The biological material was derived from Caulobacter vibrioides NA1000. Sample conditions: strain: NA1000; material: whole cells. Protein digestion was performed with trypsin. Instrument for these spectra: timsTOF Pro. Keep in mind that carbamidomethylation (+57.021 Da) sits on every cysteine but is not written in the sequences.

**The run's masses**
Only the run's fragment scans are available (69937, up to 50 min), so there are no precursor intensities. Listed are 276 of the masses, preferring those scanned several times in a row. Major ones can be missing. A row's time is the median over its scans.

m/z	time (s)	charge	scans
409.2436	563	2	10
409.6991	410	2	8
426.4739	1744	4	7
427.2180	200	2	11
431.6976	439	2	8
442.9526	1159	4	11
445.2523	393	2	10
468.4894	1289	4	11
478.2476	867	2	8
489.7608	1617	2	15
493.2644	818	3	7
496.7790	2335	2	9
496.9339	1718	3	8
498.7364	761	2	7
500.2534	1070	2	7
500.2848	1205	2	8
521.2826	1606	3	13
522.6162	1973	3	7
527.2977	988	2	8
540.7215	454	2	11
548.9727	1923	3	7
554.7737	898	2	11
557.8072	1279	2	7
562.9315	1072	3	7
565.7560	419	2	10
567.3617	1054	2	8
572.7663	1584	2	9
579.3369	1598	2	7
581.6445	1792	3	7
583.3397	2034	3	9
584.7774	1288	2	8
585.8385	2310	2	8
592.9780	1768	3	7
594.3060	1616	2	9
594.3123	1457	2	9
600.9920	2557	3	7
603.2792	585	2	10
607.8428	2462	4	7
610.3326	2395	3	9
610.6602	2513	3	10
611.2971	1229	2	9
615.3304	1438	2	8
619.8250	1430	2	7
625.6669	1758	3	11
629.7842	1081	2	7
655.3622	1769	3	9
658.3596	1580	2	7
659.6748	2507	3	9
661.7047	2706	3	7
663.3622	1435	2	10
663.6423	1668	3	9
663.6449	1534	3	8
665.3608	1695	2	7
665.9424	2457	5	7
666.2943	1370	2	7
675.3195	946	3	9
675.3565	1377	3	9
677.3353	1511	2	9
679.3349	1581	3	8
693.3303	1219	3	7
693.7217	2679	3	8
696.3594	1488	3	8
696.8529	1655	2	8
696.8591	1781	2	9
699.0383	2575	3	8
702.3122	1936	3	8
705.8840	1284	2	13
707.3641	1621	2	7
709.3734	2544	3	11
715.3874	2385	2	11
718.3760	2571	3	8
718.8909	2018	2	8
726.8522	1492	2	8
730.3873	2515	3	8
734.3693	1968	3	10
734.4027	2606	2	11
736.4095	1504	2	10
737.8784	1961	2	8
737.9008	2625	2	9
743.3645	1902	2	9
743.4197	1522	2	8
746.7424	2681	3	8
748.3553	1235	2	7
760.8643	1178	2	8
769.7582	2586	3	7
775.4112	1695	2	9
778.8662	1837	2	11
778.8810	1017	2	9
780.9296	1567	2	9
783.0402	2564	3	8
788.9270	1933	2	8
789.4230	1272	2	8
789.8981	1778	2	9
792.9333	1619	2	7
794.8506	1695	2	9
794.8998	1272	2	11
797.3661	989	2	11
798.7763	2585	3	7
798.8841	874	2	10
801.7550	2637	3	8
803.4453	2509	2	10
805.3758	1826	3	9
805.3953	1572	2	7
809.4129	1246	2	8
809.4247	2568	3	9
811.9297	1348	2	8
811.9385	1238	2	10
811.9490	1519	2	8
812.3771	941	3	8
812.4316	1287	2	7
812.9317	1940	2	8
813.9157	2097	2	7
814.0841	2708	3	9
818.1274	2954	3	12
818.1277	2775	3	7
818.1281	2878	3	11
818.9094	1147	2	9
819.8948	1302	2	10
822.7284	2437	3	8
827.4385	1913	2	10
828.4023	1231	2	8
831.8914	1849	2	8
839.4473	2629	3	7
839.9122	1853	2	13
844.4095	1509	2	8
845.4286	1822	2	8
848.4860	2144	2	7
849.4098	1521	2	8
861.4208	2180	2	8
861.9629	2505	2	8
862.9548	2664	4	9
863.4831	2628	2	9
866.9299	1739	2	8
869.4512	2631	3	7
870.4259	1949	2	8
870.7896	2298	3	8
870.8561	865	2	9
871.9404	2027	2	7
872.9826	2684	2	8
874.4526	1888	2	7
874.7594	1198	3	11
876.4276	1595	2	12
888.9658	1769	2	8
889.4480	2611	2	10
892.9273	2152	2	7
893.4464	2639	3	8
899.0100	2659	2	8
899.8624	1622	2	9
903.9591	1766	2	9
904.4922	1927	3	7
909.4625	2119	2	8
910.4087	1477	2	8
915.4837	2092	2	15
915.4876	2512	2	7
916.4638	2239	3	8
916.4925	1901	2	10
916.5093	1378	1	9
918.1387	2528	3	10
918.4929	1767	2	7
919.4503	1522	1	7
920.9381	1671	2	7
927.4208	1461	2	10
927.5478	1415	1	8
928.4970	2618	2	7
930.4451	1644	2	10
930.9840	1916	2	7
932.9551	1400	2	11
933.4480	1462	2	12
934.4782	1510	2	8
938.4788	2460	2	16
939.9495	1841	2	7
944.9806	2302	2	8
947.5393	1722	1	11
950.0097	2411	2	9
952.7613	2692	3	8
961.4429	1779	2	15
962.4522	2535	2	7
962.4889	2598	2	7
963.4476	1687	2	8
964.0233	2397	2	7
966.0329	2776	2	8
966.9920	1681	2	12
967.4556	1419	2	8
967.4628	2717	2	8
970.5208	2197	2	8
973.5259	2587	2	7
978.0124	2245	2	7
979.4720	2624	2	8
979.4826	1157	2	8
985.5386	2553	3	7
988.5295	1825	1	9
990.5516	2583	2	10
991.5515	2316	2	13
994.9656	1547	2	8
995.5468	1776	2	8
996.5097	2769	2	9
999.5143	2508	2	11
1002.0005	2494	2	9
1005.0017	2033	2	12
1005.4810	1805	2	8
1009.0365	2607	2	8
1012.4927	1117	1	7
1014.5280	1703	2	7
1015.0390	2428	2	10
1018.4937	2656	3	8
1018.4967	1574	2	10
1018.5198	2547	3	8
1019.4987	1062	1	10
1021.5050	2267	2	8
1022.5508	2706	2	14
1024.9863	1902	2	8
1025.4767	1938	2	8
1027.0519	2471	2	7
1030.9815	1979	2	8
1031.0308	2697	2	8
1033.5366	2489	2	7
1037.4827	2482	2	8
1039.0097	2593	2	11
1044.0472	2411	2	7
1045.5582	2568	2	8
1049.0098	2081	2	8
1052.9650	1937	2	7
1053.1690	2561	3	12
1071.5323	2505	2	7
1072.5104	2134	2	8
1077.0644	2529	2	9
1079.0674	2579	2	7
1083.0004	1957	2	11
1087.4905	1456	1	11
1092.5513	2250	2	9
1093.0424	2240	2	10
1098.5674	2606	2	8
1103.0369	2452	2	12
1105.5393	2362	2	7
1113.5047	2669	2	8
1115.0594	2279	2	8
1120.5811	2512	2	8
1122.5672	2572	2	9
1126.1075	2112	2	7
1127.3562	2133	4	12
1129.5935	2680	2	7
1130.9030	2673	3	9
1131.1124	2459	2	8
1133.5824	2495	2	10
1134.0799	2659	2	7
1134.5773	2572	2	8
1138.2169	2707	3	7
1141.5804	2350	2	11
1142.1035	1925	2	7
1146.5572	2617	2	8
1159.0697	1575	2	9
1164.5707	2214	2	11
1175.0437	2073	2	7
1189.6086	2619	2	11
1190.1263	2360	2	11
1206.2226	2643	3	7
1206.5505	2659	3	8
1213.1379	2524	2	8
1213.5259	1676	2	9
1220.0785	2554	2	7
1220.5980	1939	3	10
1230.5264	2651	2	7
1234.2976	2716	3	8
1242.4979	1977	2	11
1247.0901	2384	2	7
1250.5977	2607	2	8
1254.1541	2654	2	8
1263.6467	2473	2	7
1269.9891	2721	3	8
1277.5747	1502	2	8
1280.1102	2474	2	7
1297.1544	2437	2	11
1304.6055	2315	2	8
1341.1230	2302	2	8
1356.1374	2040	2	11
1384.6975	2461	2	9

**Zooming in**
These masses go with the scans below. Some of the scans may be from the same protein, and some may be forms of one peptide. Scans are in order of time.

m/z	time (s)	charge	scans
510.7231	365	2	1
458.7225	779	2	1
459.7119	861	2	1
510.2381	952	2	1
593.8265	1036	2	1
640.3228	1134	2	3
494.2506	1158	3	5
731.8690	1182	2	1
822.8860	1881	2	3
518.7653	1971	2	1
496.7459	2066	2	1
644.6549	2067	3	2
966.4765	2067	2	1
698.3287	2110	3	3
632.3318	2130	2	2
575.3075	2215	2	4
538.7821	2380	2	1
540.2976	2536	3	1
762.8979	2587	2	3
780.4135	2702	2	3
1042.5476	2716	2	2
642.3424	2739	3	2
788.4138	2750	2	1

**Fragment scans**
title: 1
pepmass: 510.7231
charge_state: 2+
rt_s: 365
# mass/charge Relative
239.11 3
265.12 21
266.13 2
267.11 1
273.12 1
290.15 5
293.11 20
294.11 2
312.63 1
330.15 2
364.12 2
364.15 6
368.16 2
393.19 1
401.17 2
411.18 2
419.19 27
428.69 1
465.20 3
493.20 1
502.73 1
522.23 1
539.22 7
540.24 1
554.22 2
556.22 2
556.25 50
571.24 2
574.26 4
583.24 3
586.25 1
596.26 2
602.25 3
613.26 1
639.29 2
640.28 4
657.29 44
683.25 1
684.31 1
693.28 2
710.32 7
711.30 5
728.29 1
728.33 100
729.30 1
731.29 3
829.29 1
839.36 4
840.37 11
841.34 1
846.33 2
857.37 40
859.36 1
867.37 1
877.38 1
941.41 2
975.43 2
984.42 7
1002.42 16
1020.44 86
Interpretation: YEATHEDR
Est. probability: 99%
Peak labels:
239.11: int TH
265.12: a2
267.11: int HE
273.12: y2-NH3
290.15: y2
293.11: b2
364.15: b3
368.16: int THE
401.17: y3-H2O
419.19: y3
465.20: b4
539.22: y4-NH3
556.25: y4
574.26: a5
602.25: b5
639.29: y5-H2O
640.28: y5-NH3
657.29: y5
710.32: y6-H2O
711.30: y6-NH3
728.33: y6
731.29: b6
839.36: y7-H2O
846.33: b7
857.37: y7
1020.44: parent

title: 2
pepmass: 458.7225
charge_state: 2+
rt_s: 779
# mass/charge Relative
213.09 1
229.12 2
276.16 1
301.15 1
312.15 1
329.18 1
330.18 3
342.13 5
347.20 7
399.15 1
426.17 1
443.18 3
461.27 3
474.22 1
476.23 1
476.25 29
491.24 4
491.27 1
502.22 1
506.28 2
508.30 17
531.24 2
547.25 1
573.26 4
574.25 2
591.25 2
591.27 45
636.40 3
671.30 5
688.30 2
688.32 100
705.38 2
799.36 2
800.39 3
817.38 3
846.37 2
Interpretation: VEPDETAR
Est. probability: 99%
Peak labels:
213.09: int PD
229.12: b2
330.18: y3-NH3
342.13: int EPD
347.20: y3
443.18: int PDET
476.25: y4
573.26: y5-H2O
574.25: y5-NH3
591.27: y5
671.30: y6-NH3
688.32: y6
799.36: y7-H2O
817.38: y7

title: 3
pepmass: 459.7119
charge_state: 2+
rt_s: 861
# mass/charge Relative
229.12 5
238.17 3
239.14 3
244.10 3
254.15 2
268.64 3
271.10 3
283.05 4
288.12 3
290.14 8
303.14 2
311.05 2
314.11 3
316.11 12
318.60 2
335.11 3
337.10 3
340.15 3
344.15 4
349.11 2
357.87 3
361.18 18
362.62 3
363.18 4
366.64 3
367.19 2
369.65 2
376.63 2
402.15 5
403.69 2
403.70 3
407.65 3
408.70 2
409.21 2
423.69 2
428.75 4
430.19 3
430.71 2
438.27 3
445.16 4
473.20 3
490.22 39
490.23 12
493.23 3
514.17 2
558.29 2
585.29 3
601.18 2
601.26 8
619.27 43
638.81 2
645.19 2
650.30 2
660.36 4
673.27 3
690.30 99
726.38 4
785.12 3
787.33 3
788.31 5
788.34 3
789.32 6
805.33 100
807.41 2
Interpretation: IDAEEADR
Est. probability: 99%
Peak labels:
229.12: b2
290.14: y2
316.11: int DAE
344.15: y3-NH3
361.18: y3
445.16: int DAEE
473.20: y4-NH3
490.22: y4
601.26: y5-H2O
619.27: y5
690.30: y6
805.33: y7

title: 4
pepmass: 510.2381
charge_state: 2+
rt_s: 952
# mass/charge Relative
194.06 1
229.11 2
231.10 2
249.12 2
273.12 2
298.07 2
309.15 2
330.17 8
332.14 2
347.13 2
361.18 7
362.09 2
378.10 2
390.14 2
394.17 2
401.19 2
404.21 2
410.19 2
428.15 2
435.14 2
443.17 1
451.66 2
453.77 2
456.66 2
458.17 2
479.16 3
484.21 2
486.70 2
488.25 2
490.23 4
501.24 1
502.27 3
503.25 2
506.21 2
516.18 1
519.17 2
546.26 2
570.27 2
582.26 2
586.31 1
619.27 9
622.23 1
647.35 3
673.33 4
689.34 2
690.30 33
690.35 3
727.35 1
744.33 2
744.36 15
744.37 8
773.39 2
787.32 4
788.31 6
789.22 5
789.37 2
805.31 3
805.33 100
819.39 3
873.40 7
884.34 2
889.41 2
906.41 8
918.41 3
Relative to scan 3, the neutral mass is about 101.05 Da heavier. Recurring here: that scan's y3, y4, y5, y6 and y7. Moved by the same mass: that scan's b2 to 330.17 (b3 here).
Interpretation: TIDAEEADR
Est. probability: 99%
Peak labels:
273.12: y2-NH3
330.17: b3
361.18: y3
394.17: y7-H2O 2+
490.23: y4
501.24: parent-H2O 2+
619.27: y5
690.30: y6
787.32: y7-H2O
788.31: y7-NH3
805.33: y7
918.41: y8

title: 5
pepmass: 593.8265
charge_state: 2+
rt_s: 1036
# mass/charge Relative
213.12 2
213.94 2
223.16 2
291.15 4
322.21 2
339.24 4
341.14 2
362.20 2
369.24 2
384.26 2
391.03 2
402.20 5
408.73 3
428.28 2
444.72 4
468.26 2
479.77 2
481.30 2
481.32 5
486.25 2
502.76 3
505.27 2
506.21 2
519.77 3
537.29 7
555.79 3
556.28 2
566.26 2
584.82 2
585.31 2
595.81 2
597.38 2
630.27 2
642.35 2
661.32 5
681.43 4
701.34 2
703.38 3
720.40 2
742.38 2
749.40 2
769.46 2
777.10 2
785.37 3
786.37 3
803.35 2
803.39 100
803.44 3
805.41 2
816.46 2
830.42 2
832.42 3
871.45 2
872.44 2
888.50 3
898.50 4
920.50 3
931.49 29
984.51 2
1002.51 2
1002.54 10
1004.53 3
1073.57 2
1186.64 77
Interpretation: LAAKPLSSEDR
Est. probability: 99%
Peak labels:
339.24: int KPL
384.26: b4
402.20: y7 2+
481.32: b5
506.21: y4
537.29: y10 2+
584.82: parent-H2O 2+
585.31: parent-NH3 2+
681.43: b7
785.37: y7-H2O
786.37: y7-NH3
803.39: y7
931.49: y8
984.51: y9-H2O
1002.51: y9
1073.57: y10
1186.64: parent

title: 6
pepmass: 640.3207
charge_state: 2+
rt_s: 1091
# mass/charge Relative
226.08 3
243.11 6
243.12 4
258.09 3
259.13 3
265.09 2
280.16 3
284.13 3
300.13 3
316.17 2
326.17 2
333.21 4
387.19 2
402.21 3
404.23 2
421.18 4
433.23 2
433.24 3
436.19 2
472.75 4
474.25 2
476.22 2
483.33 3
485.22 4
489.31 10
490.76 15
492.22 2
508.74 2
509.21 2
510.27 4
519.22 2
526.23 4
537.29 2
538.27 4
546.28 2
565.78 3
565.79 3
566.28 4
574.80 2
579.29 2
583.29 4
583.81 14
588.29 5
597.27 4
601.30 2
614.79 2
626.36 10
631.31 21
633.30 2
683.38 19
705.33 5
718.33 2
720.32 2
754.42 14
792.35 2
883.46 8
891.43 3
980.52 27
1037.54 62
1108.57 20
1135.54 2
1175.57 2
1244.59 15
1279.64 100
Interpretation: NGAGPEAGHGVSVK
Est. probability: 99%
Peak labels:
226.08: b3-NH3
243.11: b3
284.13: int GPE
300.13: b4
333.21: y3
433.23: y9-H2O 2+
489.31: y5
490.76: y10 2+
492.22: int PEAGH
508.74: b12-H2O 2+
509.21: b6-NH3
510.27: y11-H2O 2+
526.23: b6
546.28: y12-NH3 2+
583.29: y13 2+
597.27: b7
626.36: y6
631.31: parent-H2O 2+
683.38: y7
754.42: y8
883.46: y9
980.52: y10
1037.54: y11
1108.57: y12
1279.64: parent

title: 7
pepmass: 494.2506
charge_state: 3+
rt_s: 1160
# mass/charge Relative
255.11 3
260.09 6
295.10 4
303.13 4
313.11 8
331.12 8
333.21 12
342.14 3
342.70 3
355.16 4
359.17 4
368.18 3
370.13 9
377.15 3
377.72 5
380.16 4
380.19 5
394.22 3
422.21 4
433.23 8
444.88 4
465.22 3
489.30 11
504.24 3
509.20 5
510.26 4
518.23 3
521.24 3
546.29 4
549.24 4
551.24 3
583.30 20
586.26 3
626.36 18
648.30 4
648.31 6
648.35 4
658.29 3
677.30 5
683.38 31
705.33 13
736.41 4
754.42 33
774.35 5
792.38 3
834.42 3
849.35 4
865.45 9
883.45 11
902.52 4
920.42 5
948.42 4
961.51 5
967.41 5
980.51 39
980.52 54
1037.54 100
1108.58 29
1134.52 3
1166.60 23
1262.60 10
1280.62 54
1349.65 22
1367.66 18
Relative to scan 6, the neutral mass is about 201.10 Da heavier. Recurring here: scan 6's y6, y7, y8, y9, y10, y11, y12 and y13 2+.
Interpretation: LSN[Deamidated]GAGPEAGHGVSVK
Est. probability: 98%
Peak labels:
260.09: int SN[Deamidated]G
331.12: int SN[Deamidated]GA
333.21: y3
355.16: b4-H2O
433.23: y9-H2O 2+
489.30: y5
510.26: y11-H2O 2+
583.30: y13 2+
626.36: y6
683.38: y7
736.41: y8-H2O
754.42: y8
865.45: y9-H2O
883.45: y9
980.52: y10
1037.54: y11
1108.58: y12
1262.60: y14-H2O
1280.62: y14
1349.65: y15-H2O
1367.66: y15

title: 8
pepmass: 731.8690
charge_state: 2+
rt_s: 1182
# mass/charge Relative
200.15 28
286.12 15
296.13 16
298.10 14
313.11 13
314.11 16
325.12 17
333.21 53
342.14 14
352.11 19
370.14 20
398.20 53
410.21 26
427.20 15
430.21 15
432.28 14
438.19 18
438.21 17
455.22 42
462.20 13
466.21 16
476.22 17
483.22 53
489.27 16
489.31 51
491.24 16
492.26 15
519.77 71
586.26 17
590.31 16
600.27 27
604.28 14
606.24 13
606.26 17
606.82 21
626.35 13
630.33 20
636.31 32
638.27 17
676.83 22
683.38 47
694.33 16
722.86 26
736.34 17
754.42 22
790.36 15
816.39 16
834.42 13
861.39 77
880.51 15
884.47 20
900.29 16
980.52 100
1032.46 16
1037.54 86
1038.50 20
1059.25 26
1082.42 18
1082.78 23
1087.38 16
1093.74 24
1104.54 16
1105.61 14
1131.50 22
Compared with scan 7, this peptide measures about 18.01 Da lighter. The peaks in common include scan 7's y3, y5, y6, y7, y8, y10 and y11.
Interpretation: LSN[Ammonia-loss]GAGPEAGHGVSVK
Est. probability: 70%
Peak labels:
333.21: y3
432.28: y4
483.22: b6
489.31: y5
600.27: b14-H2O 2+
626.35: y6
683.38: y7
722.86: parent-H2O 2+
754.42: y8
980.52: y10
1037.54: y11

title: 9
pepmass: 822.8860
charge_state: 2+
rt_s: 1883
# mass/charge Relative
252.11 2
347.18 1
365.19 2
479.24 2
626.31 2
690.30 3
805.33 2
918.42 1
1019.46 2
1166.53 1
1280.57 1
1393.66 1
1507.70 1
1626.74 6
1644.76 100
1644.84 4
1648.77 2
Against scan 4, this peptide measures about 625.30 Da heavier. Recurring here: scan 4's y6, y7 and y8.
Interpretation: HNLNFTIDAEEADR
Est. probability: 99%
Peak labels:
252.11: b2
347.18: b3-H2O
365.19: b3
479.24: b4
626.31: b5
690.30: y6
805.33: y7
918.42: y8
1019.46: y9
1166.53: y10
1280.57: y11
1393.66: y12
1507.70: y13
1644.76: parent

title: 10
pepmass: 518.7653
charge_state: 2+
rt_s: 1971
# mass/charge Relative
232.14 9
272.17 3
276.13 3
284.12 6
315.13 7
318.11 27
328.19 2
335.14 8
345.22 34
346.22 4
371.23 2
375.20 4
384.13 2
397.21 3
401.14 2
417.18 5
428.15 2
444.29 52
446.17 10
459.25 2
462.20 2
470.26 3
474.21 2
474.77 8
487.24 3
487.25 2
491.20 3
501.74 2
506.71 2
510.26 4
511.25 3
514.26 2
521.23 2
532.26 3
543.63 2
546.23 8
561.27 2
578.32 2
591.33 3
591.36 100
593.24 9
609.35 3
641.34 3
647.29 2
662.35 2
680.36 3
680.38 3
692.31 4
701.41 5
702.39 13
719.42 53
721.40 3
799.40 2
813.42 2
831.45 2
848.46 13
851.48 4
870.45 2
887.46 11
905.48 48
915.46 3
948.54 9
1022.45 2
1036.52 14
Interpretation: MGEQFVLGR
Est. probability: 99%
Peak labels:
232.14: y2
315.13: int GEQ
318.11: b3
345.22: y3
375.20: int QFV
428.15: b4-H2O
444.29: y4
446.17: b4
462.20: int GEQF
591.36: y5
593.24: b5
692.31: b6
702.39: y6-NH3
719.42: y6
848.46: y7
887.46: y8-H2O
905.48: y8
1036.52: parent

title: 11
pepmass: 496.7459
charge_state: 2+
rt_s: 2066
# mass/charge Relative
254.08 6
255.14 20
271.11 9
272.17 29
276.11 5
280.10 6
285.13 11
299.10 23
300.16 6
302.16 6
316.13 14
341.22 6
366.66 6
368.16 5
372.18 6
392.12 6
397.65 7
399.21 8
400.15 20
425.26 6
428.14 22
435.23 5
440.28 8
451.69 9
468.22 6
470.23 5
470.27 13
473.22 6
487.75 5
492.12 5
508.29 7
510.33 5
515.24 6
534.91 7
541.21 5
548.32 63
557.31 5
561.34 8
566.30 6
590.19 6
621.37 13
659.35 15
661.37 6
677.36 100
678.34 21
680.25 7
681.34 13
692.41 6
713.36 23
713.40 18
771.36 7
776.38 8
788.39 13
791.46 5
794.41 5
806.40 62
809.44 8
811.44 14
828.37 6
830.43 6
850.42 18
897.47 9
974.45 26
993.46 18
Interpretation: WEELYPR
Est. probability: 99%
Peak labels:
255.14: y2-NH3
272.17: y2
316.13: b2
435.23: y3
548.32: y4
659.35: y5-H2O
677.36: y5
788.39: y6-H2O
806.40: y6

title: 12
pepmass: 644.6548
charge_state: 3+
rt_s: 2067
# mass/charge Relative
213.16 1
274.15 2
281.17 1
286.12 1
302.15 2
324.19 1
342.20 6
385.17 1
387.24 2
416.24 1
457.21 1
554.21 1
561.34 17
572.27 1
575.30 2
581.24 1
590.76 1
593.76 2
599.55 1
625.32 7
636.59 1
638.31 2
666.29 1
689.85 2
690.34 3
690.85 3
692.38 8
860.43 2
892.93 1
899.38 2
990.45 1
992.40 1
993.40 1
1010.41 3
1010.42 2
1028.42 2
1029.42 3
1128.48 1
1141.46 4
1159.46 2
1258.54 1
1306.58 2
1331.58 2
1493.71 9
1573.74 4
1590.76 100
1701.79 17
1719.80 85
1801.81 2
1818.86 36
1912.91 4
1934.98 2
Interpretation: IVEPDETARNDMPGFIK
Est. probability: 99%
Peak labels:
213.16: b2
281.17: y5 2+
286.12: int MPG
302.15: int PGF
324.19: b3-H2O
342.20: b3
457.21: int ARND
561.34: y5
625.32: y11 2+
692.38: y6
1493.71: y13
1573.74: y14-NH3
1590.76: y14
1701.79: y15-H2O
1719.80: y15
1818.86: y16

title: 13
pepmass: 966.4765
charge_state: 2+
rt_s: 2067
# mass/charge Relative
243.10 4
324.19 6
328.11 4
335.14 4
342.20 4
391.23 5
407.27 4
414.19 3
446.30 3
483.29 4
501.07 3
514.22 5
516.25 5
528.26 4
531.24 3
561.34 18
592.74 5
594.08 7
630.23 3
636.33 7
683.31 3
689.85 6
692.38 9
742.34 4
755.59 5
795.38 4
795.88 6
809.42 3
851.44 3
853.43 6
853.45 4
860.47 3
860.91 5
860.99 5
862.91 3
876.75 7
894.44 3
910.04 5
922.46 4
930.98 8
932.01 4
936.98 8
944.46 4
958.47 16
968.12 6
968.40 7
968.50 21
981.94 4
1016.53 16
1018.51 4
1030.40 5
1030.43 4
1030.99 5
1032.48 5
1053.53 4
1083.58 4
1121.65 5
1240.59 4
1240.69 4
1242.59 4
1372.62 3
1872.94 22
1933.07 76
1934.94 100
Same neutral mass as scan 12, in a different charge state and at about the same time. Shared peaks include that scan's b3, y5 and y6.
Interpretation: IVEPDETARNDMPGFIK
Est. probability: 90%
Peak labels:
324.19: b3-H2O
342.20: b3
407.27: y3
561.34: y5
689.85: y12 2+
692.38: y6
795.88: y14 2+
1240.59: b11

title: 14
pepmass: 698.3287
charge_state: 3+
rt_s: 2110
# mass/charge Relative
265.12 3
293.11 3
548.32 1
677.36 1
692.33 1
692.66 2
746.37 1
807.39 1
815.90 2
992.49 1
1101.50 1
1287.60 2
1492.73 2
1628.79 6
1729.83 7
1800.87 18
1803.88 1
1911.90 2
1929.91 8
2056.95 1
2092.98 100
Against scan 1, this peptide measures about 1072.53 Da heavier. Shared peaks include scan 1's b2. Moved by the same mass: that scan's y4 to 1628.79 (y12 here), y5 to 1729.83 (y13 here), y6 to 1800.87 (y14 here), y7 to 1929.91 (y15 here).
Interpretation: YEATHEDRVWEELYPR
Est. probability: 99%
Peak labels:
265.12: a2
293.11: b2
548.32: y4
677.36: y5
692.33: parent-H2O 3+
692.66: parent-NH3 3+
746.37: y11 2+
992.49: y7
1101.50: b9
1628.79: y12
1729.83: y13
1800.87: y14
1911.90: y15-H2O
1929.91: y15
2092.98: parent

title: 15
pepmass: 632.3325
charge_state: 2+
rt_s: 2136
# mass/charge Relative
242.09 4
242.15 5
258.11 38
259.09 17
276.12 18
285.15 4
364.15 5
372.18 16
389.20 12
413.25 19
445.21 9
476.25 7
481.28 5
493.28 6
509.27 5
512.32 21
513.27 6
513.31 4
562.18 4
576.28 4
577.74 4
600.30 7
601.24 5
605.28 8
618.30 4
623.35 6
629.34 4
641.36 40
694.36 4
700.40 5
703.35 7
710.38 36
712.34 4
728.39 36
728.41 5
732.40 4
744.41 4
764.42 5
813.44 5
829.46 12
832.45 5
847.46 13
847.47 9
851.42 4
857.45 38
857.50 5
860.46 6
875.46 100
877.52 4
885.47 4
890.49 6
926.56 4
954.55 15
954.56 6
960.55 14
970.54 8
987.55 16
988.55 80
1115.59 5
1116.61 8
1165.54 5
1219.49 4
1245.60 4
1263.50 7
Interpretation: KQGVVESFLQE
Est. probability: 99%
Peak labels:
242.15: int LQ
258.11: y2-H2O
259.09: y2-NH3
276.12: y2
285.15: int QGV
364.15: int ESF
372.18: y3-NH3
389.20: y3
413.25: b4
476.25: int SFLQ
512.32: b5
605.28: y5-H2O
623.35: b6-H2O
641.36: b6
700.40: a7
710.38: b7-H2O
728.39: b7
847.47: a8
851.42: y7
857.45: b8-H2O
875.46: b8
960.55: a9
970.54: b9-H2O
988.55: b9
1116.61: b10

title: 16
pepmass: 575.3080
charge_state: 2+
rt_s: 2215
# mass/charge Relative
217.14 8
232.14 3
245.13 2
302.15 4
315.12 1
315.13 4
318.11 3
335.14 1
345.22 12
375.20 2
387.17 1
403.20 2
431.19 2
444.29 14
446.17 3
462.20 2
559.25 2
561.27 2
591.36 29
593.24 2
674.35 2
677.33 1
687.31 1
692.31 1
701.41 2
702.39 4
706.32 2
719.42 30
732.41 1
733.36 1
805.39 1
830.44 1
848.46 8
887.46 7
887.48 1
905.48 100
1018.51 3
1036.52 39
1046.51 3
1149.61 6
Compared with scan 10, the neutral mass is about 113.09 Da heavier. Recurring here: that scan's y2, y3, y4, y5, y6, y7 and y8. Shifted by that mass: scan 10's b3 to 431.19 (b4 here), b4 to 559.25 (b5 here), b5 to 706.32 (b6 here), b6 to 805.39 (b7 here).
Interpretation: IMGEQFVLGR
Est. probability: 99%
Peak labels:
217.14: a2
232.14: y2
245.13: b2
302.15: b3
315.13: int GEQ
318.11: int MGE
345.22: y3
375.20: int QFV
403.20: a4
431.19: b4
444.29: y4
446.17: int MGEQ
462.20: int GEQF
559.25: b5
591.36: y5
702.39: y6-NH3
706.32: b6
719.42: y6
805.39: b7
848.46: y7
887.48: y8-H2O
905.48: y8
1018.51: y9-H2O
1036.52: y9
1149.61: parent

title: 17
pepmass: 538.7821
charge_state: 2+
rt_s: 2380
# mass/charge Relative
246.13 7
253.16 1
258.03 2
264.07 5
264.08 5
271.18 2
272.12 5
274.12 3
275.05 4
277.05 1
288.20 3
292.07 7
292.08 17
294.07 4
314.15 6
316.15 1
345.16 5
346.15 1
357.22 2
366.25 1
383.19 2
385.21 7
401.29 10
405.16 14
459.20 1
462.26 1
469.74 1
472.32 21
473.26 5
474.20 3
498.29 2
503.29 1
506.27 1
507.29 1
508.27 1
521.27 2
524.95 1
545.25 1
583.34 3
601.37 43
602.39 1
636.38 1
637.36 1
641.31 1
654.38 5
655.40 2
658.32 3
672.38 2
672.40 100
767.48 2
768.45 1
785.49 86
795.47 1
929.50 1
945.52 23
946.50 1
Interpretation: MCLAEALLR
Est. probability: 99%
Peak labels:
264.08: a2
271.18: y2-NH3
272.12: int AEA
288.20: y2
292.08: b2
345.16: int CLA
385.21: int LAEA
401.29: y3
405.16: b3
472.32: y4
473.26: y8 2+
474.20: int CLAE
601.37: y5
672.40: y6
767.48: y7-H2O
785.49: y7
945.52: y8

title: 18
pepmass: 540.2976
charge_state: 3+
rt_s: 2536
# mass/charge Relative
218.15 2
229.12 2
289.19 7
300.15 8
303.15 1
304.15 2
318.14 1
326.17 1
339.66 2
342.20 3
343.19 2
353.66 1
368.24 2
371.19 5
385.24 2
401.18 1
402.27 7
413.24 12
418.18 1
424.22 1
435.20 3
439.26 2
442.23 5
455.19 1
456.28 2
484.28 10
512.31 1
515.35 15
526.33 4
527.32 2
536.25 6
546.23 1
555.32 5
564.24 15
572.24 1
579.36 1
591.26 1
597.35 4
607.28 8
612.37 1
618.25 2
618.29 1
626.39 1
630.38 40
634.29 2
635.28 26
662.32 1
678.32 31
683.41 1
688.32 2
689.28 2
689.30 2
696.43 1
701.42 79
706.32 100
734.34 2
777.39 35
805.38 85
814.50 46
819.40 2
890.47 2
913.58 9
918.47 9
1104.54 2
Interpretation: YRDEAAVIADLLAAK
Est. probability: 99%
Peak labels:
218.15: y2
229.12: int DL
289.19: y3
300.15: int IAD
303.15: b2-NH3
318.14: b5 2+
342.20: int DLL
353.66: b6 2+
371.19: int EAAV
385.24: y4-NH3
401.18: int RDE
402.27: y4
413.24: int IADL
418.18: b3-NH3
435.20: b3
515.35: y5
536.25: a4
546.23: b4-H2O
564.24: b4
607.28: a5
612.37: y6-H2O
618.25: b5-NH3
630.38: y6
635.28: b5
678.32: a6
683.41: y7-H2O
689.28: b6-NH3
701.42: y7
706.32: b6
777.39: a7
805.38: b7
814.50: y8
890.47: a8
913.58: y9
918.47: b8
1104.54: b10

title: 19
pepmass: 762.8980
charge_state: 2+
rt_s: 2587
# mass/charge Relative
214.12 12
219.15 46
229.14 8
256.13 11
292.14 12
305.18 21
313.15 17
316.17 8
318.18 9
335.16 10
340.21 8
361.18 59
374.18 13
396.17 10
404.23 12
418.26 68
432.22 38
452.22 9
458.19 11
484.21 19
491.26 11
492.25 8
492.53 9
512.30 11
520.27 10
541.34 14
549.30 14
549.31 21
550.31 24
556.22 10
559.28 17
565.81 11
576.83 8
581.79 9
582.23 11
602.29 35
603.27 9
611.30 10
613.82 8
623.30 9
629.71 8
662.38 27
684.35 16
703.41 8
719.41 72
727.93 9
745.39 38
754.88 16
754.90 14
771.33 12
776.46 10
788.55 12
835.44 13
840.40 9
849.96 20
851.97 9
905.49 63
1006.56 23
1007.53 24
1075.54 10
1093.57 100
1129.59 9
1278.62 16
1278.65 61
Interpretation: FVNASTWGLMLTGK
Est. probability: 99%
Peak labels:
214.12: int VN
219.15: a2
305.18: y3
361.18: b3
404.23: a4
418.26: y4
432.22: b4
549.31: y5
602.29: b6-H2O
603.27: b6-NH3
662.38: y6
719.41: y7
905.49: y8
1006.56: y9
1093.57: y10
1278.65: y12

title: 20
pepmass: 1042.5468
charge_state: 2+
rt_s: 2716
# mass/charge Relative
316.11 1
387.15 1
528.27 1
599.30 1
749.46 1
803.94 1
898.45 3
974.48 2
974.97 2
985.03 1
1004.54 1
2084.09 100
Interpretation: DEAAVIADLLAAKPLSSEDR
Est. probability: 90%
Peak labels:
316.11: b3
387.15: b4
528.27: y10-H2O 2+
599.30: b6
898.45: b9
985.03: y19 2+

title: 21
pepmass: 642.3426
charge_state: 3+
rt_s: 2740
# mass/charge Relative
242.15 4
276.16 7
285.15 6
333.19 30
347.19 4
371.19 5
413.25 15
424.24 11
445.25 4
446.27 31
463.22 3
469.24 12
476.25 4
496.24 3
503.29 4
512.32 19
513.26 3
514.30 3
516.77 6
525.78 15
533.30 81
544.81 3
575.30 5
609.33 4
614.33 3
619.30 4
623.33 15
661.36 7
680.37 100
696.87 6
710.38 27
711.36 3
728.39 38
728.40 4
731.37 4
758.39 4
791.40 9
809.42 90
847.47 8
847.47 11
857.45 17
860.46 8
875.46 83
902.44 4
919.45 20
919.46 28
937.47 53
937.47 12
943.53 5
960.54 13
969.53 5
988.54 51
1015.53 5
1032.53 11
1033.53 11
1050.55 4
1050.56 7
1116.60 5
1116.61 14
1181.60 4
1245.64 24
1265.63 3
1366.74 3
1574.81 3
Against scan 15, the neutral mass is about 661.36 Da heavier. The peaks in common include that scan's b4, b5, b7, b8, b9 and b10. Shifted by that mass: scan 15's y2 to 937.47 (y8 here), y3 to 1050.56 (y9 here).
Interpretation: KQGVVESFLQEFSLGTR
Est. probability: 99%
Peak labels:
276.16: y2
285.15: int QGV
333.19: y3
371.19: int LQE
413.25: b4
446.27: y4
463.22: int VESF
469.24: y8 2+
476.25: int SFLQ
512.32: b5
516.77: y9-H2O 2+
525.78: y9 2+
533.30: y5
614.33: b11-H2O 2+
623.33: b11 2+
680.37: y6
696.87: b12 2+
710.38: b7-H2O
711.36: b7-NH3
728.40: b7
731.37: b13-H2O 2+
791.40: y7-H2O
809.42: y7
847.47: a8
857.45: b8-H2O
875.46: b8
919.46: y8-H2O
937.47: y8
960.54: a9
988.54: b9
1033.53: y9-NH3
1050.56: y9
1116.61: b10
1245.64: b11
1574.81: b14-H2O

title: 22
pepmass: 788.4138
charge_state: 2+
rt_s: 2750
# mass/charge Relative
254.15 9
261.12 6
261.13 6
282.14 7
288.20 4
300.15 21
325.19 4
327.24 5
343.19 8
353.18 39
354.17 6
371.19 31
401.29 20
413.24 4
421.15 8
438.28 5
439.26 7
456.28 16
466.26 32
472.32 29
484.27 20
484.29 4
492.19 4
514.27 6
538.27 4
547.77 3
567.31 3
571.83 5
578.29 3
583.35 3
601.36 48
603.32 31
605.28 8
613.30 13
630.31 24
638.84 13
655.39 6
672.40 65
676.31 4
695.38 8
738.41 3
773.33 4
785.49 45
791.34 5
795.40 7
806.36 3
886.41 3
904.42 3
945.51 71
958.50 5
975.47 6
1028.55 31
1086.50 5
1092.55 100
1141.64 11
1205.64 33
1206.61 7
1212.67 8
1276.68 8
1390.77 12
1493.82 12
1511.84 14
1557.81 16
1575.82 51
Against scan 17, this peptide measures about 499.26 Da heavier. The peaks in common include scan 17's y2, y3, y4, y5, y6, y7 and y8. Moved by the same mass: scan 17's b2 to 791.34 (b7 here), b3 to 904.42 (b8 here).
Interpretation: EGLALM[Oxidation]CLAEALLR
Est. probability: 99%
Peak labels:
261.13: int LM[Oxidation]
282.14: b3-H2O
288.20: y2
300.15: b3
353.18: b4-H2O
371.19: b4
401.29: y3
421.15: int LM[Oxidation]C
456.28: a5
466.26: b5-H2O
472.32: y4
484.27: b5
492.19: int ALM[Oxidation]C
538.27: y9-NH3 2+
583.35: y5-H2O
601.36: y5
603.32: y10 2+
613.30: b6-H2O
638.84: y11 2+
672.40: y6
695.38: y12 2+
773.33: b7-H2O
785.49: y7
791.34: b7
886.41: b8-H2O
904.42: b8
945.51: y8
975.47: b9
1028.55: y9-CH4SO
1086.50: b10-H2O
1092.55: y9
1141.64: y10-CH4SO
1205.64: y10
1212.67: y11-CH4SO
1276.68: y11
1575.82: parent

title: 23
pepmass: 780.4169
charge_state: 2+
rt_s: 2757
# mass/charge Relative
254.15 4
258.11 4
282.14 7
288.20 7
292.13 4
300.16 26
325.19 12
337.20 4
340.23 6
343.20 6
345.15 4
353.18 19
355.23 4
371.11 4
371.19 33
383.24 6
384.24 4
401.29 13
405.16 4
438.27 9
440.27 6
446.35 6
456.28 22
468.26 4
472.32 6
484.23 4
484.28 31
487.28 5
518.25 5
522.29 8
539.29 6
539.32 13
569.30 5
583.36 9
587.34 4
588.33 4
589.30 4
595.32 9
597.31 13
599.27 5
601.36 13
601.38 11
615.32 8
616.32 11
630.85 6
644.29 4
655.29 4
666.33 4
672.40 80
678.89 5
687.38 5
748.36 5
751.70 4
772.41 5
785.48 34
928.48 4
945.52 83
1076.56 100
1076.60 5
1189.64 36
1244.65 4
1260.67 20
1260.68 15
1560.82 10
Against scan 22, this peptide measures about 15.99 Da lighter. Shared peaks include that scan's b5, y2, y3, y4, y5, y6, y7 and y8. Moved by the same mass, divided by the ion's charge: scan 22's y9 to 1076.56, y10 to 1189.64, y10 2+ to 595.32, y11 to 1260.68, y11 2+ to 630.85.
Interpretation: EGLALMCLAEALLR
Est. probability: 99%
Peak labels:
282.14: b3-H2O
288.20: y2
300.16: b3
343.20: a4
353.18: b4-H2O
355.23: int GLAL
371.19: b4
384.24: y7-H2O 2+
401.29: y3
405.16: int LMC
456.28: a5
472.32: y4
484.28: b5
518.25: int LMCL
583.36: y5-H2O
595.32: y10 2+
597.31: b6-H2O
601.36: y5
615.32: b6
630.85: y11 2+
672.40: y6
687.38: y12 2+
785.48: y7
928.48: y8-NH3
945.52: y8
1076.56: y9
1189.64: y10
1260.68: y11

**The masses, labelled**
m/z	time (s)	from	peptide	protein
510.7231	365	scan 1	YEATHEDR	putA
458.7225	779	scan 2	VEPDETAR	putA
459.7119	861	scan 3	IDAEEADR	putA
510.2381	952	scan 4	TIDAEEADR	putA
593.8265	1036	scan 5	LAAKPLSSEDR	putA
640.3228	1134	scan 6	NGAGPEAGHGVSVK	putA
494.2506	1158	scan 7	LSN[Deamidated]GAGPEAGHGVSVK	putA
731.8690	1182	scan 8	LSN[Ammonia-loss]GAGPEAGHGVSVK (uncertain)	putA, if the peptide is right
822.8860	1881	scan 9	HNLNFTIDAEEADR	putA
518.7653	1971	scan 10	MGEQFVLGR	putA
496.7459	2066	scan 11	WEELYPR	putA
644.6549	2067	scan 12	IVEPDETARNDMPGFIK	putA
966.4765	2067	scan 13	IVEPDETARNDMPGFIK	putA
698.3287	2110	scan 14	YEATHEDRVWEELYPR	putA
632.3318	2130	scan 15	KQGVVESFLQE	putA
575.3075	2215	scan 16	IMGEQFVLGR	putA
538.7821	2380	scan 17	MCLAEALLR	putA
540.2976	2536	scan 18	YRDEAAVIADLLAAK	putA
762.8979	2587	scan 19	FVNASTWGLMLTGK	putA
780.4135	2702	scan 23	EGLALMCLAEALLR	putA
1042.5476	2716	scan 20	DEAAVIADLLAAKPLSSEDR	putA
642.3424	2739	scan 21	KQGVVESFLQEFSLGTR	putA
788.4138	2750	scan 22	EGLALM[Oxidation]CLAEALLR	putA

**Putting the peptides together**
- Scans 1, 2, 3, 4, 5, 6, 7, 9, 10, 11, 12, 13, 14, 15, 16, 17, 18, 19, 20, 21, 22 and 23: 20 peptides of Bifunctional protein PutA (putA, A0A0H3C5Q1). These scans cover residues 12-33, 53-83, 114-144, 165-174, 222-237, 245-260 and 271-284 of its 1029 residues. Scan 8 may belong here too.